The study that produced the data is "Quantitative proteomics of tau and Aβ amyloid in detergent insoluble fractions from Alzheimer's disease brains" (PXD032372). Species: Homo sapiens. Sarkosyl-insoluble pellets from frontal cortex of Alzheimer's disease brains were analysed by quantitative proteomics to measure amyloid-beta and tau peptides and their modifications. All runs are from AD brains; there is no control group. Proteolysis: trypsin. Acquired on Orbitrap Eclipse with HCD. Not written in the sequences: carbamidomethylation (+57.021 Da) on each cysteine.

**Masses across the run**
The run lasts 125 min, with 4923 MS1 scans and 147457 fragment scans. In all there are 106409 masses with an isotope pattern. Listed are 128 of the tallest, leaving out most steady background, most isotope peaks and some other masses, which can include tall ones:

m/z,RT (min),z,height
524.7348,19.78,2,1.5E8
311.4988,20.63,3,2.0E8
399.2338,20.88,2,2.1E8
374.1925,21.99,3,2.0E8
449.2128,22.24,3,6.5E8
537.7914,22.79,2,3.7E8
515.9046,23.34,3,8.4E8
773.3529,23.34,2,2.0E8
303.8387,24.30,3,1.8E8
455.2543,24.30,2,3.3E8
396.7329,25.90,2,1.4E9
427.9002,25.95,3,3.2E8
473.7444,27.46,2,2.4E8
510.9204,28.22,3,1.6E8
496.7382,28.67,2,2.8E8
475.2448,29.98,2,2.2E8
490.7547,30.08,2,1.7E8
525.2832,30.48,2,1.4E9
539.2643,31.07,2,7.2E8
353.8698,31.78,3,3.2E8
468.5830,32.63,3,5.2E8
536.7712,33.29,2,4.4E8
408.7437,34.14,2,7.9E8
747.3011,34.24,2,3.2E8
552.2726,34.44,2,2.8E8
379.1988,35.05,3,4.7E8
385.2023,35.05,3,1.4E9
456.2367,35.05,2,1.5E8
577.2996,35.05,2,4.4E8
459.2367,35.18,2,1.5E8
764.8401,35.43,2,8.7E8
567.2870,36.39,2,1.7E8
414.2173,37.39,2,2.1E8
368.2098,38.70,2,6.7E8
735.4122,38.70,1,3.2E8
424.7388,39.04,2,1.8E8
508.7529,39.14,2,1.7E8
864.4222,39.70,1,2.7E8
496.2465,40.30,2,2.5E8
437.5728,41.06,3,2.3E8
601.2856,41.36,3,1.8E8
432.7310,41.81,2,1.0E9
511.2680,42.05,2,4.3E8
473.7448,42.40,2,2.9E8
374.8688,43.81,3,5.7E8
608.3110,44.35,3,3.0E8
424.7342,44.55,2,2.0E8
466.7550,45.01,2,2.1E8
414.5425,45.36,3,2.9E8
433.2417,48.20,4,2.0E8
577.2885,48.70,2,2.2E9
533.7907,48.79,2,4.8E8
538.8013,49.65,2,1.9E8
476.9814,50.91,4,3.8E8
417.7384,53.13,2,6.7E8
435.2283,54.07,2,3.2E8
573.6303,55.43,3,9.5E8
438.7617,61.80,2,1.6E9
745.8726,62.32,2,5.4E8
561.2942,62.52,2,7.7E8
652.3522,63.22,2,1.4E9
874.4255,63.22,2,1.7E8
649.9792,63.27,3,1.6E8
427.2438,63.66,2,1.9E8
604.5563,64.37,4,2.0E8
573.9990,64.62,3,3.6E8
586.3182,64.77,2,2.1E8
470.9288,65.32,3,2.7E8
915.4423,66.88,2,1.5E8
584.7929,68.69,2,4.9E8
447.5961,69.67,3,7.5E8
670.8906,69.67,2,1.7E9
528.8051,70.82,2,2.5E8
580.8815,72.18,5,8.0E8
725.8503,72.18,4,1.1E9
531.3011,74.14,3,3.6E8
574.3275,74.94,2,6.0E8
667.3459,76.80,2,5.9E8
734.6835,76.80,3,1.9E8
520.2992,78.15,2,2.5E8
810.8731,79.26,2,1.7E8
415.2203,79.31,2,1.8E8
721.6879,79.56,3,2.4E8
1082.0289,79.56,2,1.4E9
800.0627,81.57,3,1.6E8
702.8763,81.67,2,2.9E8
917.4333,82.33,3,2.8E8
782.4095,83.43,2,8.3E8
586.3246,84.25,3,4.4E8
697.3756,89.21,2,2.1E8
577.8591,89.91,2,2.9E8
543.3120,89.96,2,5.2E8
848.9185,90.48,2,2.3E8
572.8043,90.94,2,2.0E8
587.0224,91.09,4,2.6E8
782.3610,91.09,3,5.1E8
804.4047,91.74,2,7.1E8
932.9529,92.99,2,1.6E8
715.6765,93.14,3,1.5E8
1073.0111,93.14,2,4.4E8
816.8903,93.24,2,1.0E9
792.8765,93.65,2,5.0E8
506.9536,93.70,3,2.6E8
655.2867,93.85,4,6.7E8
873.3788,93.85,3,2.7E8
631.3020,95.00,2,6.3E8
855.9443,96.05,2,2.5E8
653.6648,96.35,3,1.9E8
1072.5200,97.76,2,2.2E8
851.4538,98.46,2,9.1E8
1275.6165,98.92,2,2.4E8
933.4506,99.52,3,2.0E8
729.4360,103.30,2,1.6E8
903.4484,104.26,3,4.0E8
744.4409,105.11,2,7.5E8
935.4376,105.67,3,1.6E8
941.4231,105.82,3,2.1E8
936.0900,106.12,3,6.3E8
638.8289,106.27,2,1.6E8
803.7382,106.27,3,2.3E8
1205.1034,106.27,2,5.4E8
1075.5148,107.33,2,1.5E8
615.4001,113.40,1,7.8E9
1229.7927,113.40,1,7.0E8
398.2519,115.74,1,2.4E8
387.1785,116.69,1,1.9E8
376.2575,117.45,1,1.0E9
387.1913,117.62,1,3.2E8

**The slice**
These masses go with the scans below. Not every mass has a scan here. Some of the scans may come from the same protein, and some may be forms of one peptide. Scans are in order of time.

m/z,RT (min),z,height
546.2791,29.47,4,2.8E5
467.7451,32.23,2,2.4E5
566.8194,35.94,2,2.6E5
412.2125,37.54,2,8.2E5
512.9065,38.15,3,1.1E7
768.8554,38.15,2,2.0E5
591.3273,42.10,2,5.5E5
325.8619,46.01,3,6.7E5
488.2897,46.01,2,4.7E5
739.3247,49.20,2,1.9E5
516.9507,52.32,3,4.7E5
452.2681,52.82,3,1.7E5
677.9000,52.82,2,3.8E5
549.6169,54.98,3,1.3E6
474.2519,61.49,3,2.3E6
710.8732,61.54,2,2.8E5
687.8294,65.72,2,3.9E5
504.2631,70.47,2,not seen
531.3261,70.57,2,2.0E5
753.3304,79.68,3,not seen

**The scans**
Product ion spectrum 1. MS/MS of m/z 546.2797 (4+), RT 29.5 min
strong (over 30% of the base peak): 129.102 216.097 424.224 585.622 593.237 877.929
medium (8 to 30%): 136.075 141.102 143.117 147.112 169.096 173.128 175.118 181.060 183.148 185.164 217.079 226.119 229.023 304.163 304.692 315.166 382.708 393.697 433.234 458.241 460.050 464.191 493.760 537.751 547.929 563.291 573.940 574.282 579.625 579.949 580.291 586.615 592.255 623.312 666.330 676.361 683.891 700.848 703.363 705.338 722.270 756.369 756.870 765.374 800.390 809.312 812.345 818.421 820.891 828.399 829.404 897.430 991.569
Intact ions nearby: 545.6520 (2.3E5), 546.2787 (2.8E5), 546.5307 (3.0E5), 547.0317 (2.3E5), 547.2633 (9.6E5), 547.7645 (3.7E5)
Fragment annotation: 129.102 y1-H2O, 147.112 y1, 216.097 b2, 315.166 b3, 574.282 y10(2+), 585.622 y16(3+), 623.312 y17(3+), 666.330 y6, 700.848 y13(2+), 756.369 y14-H2O(2+), 756.870 y14-H2O(2+) 13C, 765.374 y14(2+), 820.891 y15-NH3(2+), 829.404 y15(2+), 877.929 y16(2+)
Best match: SQVLPQEGPVKESHSTTTEK
Certainty: 90%

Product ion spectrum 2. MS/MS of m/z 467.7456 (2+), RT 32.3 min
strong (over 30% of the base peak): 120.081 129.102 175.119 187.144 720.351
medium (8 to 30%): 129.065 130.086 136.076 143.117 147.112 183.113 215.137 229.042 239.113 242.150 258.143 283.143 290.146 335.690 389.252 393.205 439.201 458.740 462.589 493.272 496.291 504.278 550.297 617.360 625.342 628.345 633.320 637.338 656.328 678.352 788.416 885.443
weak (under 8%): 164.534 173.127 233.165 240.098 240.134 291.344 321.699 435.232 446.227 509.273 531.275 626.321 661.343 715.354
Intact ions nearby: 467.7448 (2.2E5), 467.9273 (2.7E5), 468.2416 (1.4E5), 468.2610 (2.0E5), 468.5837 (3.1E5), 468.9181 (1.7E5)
Fragment annotation: 175.119 y1, 187.144 a2, 215.137 b2, 389.252 y3, 458.740 prec-H2O(2+), 504.278 y4, 633.320 y5, 720.351 y6
Best match: TLSEDTIR
Certainty: 85%

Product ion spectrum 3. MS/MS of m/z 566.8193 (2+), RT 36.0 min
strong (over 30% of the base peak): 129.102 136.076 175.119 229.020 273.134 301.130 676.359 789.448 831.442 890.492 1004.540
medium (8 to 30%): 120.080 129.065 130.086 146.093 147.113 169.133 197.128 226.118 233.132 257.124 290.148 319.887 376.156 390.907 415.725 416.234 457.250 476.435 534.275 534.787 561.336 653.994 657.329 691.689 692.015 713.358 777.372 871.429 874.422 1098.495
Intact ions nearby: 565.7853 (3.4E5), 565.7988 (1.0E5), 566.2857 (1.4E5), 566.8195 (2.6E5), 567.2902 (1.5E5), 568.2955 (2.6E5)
Fragment annotation: 175.119 y1, 226.118 b2-NH3, 561.336 y5, 676.359 y6, 789.448 y7, 890.492 y8, 1004.540 y9
Best match: KNTIDVLSSR
Certainty: 99%

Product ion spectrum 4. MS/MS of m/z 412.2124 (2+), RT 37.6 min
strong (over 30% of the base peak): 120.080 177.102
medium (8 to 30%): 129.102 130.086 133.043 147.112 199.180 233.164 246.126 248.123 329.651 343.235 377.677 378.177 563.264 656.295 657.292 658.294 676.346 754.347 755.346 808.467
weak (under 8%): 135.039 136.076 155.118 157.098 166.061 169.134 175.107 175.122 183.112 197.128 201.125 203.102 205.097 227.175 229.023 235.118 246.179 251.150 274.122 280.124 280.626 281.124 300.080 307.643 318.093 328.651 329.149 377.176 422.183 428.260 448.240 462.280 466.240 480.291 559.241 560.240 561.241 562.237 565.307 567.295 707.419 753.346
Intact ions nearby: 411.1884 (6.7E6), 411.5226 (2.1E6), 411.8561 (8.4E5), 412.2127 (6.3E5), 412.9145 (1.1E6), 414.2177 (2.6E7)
Fragment annotation: 120.080 F immonium, 129.102 y1-H2O, 130.086 y1-NH3, 147.112 y1, 233.164 a2, 246.179 y2, 300.080 internal DSD-H2O, 318.093 internal DSD, 448.240 y4, 560.240 b5-H2O, 563.264 y5, 676.346 y6
Best match: FLDSDVK
Certainty: 98%
Looks chimeric with: GFCLPPHCSR (3+, m/z 410.85): 205.097 b2, 422.183 y3, 559.241 y4, 656.295 y5, 753.346 y6

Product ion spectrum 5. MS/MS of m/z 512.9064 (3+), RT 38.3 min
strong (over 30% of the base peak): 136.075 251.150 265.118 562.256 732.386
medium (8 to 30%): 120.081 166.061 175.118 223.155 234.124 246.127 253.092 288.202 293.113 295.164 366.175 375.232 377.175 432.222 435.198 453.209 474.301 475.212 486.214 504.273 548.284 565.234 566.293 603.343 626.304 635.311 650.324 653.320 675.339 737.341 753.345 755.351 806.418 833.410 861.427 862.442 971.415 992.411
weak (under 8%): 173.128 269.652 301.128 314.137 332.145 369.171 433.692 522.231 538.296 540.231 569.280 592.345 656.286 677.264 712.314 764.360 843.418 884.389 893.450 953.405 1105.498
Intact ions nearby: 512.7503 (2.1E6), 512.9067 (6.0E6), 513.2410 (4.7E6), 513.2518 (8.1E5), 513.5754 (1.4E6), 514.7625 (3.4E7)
Fragment annotation: 120.081 F immonium, 175.118 y1, 369.171 y6(2+), 433.692 y7-H2O(2+), 435.198 b4-H2O, 453.209 b4, 522.231 b5-H2O, 540.231 b5, 635.311 b6-H2O, 653.320 b6, 884.389 y7
Best match: DSIHSLFDAQM(ox)TR
Certainty: 90%
Looks chimeric with: HEVLLISAEQDKR (3+, m/z 513.28): 366.175 b3, 592.345 b5, 675.339 y5, 833.410 y7

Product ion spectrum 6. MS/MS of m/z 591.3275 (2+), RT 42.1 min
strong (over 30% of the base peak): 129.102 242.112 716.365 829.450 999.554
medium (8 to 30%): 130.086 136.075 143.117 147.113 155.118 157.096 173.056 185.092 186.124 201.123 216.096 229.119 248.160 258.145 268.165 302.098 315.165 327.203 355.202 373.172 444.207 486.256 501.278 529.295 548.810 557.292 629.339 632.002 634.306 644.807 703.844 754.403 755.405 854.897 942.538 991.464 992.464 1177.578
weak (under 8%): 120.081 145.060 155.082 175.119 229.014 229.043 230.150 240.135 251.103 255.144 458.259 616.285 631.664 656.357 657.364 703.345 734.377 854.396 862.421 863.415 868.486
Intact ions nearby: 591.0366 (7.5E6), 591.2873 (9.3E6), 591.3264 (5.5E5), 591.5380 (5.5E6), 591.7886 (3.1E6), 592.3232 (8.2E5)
Relative to scan 1, the neutral mass is about 1000.45 Da lighter. The peaks in common include scan 1's b2, b3 and y1.
Fragment annotation: 129.102 y1-H2O, 130.086 y1-NH3, 147.113 y1, 216.096 b2, 315.165 b3, 529.295 y5, 657.364 y6, 754.403 y7
Best match: SQVLPQEGPVK
Certainty: 90%

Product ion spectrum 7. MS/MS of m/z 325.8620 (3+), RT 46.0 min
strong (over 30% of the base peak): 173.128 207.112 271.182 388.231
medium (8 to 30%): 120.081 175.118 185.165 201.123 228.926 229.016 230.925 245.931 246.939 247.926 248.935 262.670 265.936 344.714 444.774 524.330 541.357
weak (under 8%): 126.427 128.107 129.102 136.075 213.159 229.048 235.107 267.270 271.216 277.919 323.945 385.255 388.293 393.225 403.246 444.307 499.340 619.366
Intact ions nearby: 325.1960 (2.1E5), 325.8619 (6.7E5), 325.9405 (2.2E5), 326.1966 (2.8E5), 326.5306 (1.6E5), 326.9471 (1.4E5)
Fragment annotation: 120.081 F immonium, 173.128 a2, 175.118 y1, 201.123 b2, 207.112 internal SF-CO, 235.107 internal SF, 262.670 y4-NH3(2+), 271.182 y4(2+), 344.714 y5(2+), 388.231 y6(2+), 444.307 y3, 444.774 y7(2+), 524.330 y4-NH3, 541.357 y4
Best match: SLSFPIRR
Certainty: 99%

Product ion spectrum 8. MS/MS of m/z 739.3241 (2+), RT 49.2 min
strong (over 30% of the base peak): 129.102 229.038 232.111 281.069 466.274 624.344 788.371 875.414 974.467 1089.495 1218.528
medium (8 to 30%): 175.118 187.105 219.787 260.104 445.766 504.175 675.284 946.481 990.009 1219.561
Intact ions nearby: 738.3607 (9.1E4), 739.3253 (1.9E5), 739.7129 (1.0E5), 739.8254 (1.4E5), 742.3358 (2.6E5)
Fragment annotation: 175.118 y1, 187.105 internal VS, 232.111 a2, 260.104 b2, 504.175 b4, 675.284 y5, 788.371 y6, 875.414 y7, 974.467 y8, 1089.495 y9, 1218.528 y10
Best match: CVEDVSLCNPER
Certainty: 99%

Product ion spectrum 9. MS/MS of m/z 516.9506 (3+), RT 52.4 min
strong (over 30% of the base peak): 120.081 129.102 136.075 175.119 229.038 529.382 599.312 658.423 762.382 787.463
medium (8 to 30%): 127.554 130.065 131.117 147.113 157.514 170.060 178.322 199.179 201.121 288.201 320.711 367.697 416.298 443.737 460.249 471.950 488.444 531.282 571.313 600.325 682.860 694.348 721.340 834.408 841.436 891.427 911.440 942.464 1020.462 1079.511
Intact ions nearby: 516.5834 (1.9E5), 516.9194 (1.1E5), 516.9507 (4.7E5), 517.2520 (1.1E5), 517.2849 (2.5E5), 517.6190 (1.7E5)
Fragment annotation: 129.102 y1-H2O, 136.075 Y immonium, 147.113 y1, 320.711 y5-H2O(2+), 416.298 y3, 529.382 y4, 531.282 y8-H2O(2+), 658.423 y5, 762.382 b6, 787.463 y6, 891.427 b7, 1020.462 b8
Best match: NIKNYEEEILRK
Certainty: 90%

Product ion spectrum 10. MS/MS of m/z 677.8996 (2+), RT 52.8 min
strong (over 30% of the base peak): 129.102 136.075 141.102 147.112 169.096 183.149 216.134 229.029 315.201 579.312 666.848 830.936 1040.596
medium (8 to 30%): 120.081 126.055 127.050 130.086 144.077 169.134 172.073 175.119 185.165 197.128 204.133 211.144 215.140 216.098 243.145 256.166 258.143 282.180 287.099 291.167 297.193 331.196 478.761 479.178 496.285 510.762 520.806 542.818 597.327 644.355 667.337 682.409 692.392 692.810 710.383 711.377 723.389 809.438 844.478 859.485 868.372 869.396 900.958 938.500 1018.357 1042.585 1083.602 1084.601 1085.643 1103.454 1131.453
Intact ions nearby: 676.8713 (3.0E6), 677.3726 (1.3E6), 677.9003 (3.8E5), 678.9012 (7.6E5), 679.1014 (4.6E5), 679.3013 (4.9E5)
Fragment annotation: 129.102 y1-H2O, 130.086 y1-NH3, 147.112 y1, 216.134 b2, 297.193 b3-H2O, 315.201 b3, 331.196 y3, 520.806 y10(2+), 597.327 internal PVEGLT, 844.478 y8, 1040.596 y10
Best match: SKVPVEGLTIPSK
Certainty: 90%

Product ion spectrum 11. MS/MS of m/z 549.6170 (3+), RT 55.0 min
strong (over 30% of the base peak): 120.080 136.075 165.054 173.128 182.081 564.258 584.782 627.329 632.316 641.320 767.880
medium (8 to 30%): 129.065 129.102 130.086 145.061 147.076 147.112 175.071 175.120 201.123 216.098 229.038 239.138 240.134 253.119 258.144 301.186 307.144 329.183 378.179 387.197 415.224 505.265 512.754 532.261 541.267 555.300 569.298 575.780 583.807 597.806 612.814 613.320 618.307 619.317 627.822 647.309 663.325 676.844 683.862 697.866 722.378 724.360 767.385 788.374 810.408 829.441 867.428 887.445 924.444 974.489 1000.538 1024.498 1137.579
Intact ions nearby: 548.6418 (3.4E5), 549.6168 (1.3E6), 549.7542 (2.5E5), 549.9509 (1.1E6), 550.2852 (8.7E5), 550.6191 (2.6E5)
Fragment annotation: 136.075 Y immonium, 173.128 a2, 182.081 y1, 201.123 b2, 216.098 internal SGA, 240.134 b3-H2O, 253.119 y2, 258.144 b3, 301.186 a4, 329.183 b4, 569.298 b11(2+), 612.814 b12(2+), 613.320 b12(2+) 13C, 632.316 b13-H2O(2+), 641.320 b13(2+), 647.309 y6, 697.866 b14(2+), 767.385 y15(2+), 767.880 y15(2+) 13C, 788.374 b8, 974.489 y9, 1000.538 b10, 1137.579 b11
Best match: ISGASEKDIVHSGLAY
Certainty: 99%

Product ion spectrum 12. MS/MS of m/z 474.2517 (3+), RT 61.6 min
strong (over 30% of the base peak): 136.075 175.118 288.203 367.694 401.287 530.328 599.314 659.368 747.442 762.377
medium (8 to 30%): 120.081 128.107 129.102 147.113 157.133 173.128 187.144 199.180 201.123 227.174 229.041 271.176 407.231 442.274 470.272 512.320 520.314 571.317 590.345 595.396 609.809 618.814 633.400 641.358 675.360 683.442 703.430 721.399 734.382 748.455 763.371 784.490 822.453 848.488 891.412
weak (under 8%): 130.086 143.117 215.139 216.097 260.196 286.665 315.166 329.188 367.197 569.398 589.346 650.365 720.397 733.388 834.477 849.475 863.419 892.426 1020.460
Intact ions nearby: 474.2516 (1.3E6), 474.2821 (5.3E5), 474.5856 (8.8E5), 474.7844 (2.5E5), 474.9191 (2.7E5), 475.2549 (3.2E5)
Compared with scan 9, the neutral mass is about 128.10 Da lighter. The peaks in common include that scan's b6, b7 and b8. Shifted by that mass: scan 9's y3 to 288.203 (y2 here), y4 to 401.287 (y3 here), y5 to 530.328 (y4 here), y6 to 659.368 (y5 here).
Fragment annotation: 136.075 Y immonium, 175.118 y1, 271.176 y2-NH3, 288.203 y2, 401.287 y3, 442.274 a4, 470.272 b4, 512.320 y4-H2O, 530.328 y4, 641.358 y5-H2O, 659.368 y5, 734.382 a6, 762.377 b6, 863.419 a7, 891.412 b7, 1020.460 b8
Best match: NIKNYEEEILR
Certainty: 98%

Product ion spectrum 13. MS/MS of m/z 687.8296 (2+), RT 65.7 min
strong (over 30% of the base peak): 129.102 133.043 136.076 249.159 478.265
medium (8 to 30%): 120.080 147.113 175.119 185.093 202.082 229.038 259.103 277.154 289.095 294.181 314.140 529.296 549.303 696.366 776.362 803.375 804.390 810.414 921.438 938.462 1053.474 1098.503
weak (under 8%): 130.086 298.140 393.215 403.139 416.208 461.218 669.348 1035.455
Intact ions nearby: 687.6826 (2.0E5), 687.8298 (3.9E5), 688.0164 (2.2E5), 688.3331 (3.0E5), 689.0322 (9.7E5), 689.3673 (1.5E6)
Fragment annotation: 120.080 F immonium, 129.102 y1-H2O, 130.086 y1-NH3, 133.043 C(cam) immonium, 136.076 Y immonium, 147.113 y1, 185.093 internal PS, 249.159 a2, 277.154 b2, 289.095 internal CQ, 294.181 y2, 403.139 internal CQN, 478.265 y4, 549.303 y5, 696.366 y6, 810.414 y7, 921.438 y8-NH3, 938.462 y8, 1098.503 y9
Best match: LYCQNFAPSFK
Certainty: 99%

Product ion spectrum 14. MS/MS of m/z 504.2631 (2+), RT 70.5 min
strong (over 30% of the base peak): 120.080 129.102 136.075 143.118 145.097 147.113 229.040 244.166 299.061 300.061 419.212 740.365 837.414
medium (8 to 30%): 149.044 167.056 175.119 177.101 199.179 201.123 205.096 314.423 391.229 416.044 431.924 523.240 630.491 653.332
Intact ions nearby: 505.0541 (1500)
Fragment annotation: 120.080 F immonium, 129.102 y1-H2O, 143.118 a2, 147.113 y1, 244.166 y2, 419.212 y7(2+), 653.332 y5, 740.365 y6, 837.414 y7
Best match: AVPSFDFPK
Certainty: 99%

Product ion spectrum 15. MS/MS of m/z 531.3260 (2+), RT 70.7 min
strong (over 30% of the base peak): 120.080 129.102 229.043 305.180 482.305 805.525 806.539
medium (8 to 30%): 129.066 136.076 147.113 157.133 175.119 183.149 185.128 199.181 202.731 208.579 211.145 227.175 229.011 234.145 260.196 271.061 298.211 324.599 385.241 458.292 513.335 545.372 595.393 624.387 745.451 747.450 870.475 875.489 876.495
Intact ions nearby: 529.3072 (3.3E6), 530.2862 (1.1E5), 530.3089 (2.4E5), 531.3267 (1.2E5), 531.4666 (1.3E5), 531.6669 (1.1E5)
Fragment annotation: 129.066 b2, 175.119 y1, 482.305 y4, 595.393 y5, 805.525 y7
Best match: GAQPLLPLPR
Certainty: 90%

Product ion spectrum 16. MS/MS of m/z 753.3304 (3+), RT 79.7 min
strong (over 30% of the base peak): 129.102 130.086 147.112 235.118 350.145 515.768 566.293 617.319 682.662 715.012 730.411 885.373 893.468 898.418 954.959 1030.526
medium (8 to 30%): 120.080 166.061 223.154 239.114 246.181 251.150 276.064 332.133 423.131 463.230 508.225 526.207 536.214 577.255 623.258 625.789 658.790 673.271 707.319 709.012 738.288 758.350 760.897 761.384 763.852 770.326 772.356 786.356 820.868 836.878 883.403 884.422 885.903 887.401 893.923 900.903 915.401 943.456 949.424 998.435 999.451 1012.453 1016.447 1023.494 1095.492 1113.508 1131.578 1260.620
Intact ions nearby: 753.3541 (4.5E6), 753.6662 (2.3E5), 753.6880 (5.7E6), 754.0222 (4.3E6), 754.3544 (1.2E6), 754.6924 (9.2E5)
Fragment annotation: 120.080 F immonium, 129.102 y1-H2O, 130.086 y1-NH3, 147.112 y1, 577.255 b9(2+), 625.789 b10(2+), 885.373 b7-H2O, 998.435 b8-H2O, 999.451 y16(2+), 1016.447 b8
Best match: EMFGYM(ox)KLHPEDFPEEDK
Certainty: 35%

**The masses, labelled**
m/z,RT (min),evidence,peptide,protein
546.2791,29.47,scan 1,SQVLPQEGPVKESHSTTTEK,BTBD8
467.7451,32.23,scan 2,TLSEDTIR,ULK1 (or a close relative)
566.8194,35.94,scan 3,KNTIDVLSSR,BTBD8
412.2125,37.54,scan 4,FLDSDVK,BTBD8
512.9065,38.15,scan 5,DSIHSLFDAQM(ox)TR,CUL9
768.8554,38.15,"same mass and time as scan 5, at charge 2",DSIHSLFDAQM(ox)TR,CUL9
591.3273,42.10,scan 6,SQVLPQEGPVK,BTBD8
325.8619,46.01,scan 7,SLSFPIRR,GLUD1 (or a close relative)
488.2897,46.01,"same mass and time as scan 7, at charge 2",SLSFPIRR,GLUD1 (or a close relative)
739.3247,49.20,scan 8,CVEDVSLCNPER,BTBD8
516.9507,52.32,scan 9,NIKNYEEEILRK,BTBD8
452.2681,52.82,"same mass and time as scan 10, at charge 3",SKVPVEGLTIPSK,BTBD8
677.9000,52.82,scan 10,SKVPVEGLTIPSK,BTBD8
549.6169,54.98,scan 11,ISGASEKDIVHSGLAY,GLUD1
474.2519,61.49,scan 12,NIKNYEEEILR,BTBD8
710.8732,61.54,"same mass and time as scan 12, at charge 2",NIKNYEEEILR,BTBD8
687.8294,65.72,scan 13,LYCQNFAPSFK,NACC2
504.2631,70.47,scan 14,AVPSFDFPK,ULK1
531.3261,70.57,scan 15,GAQPLLPLPR,DGKZ
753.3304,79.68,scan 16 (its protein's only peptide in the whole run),EMFGYM(ox)KLHPEDFPEEDK (only a guess),"NDUFC2, if the peptide is right (rests on one peptide)"

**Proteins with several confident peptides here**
- Scans 1, 3, 4, 6, 8, 9, 10 and 12: 8 peptides of BTB/POZ domain-containing protein 8 (BTBD8, Q5XKL5). These scans cover residues 124-135, 1141-1152, 1166-1178, 1536-1545, 1572-1578 and 1611-1630 of its 1792 residues.
- Scans 2 and 14: 2 peptides of Serine/threonine-protein kinase ULK1 (ULK1, O75385). These scans cover residues 109-116 and 627-635 of its 1050 residues. 1 of the peptides could also come from a close relative.
- Scans 7 and 11: 2 peptides of Glutamate dehydrogenase 1, mitochondrial (GLUD1, P00367). These scans cover residues 117-124 and 497-512 of its 558 residues. 1 of the peptides could also come from a close relative.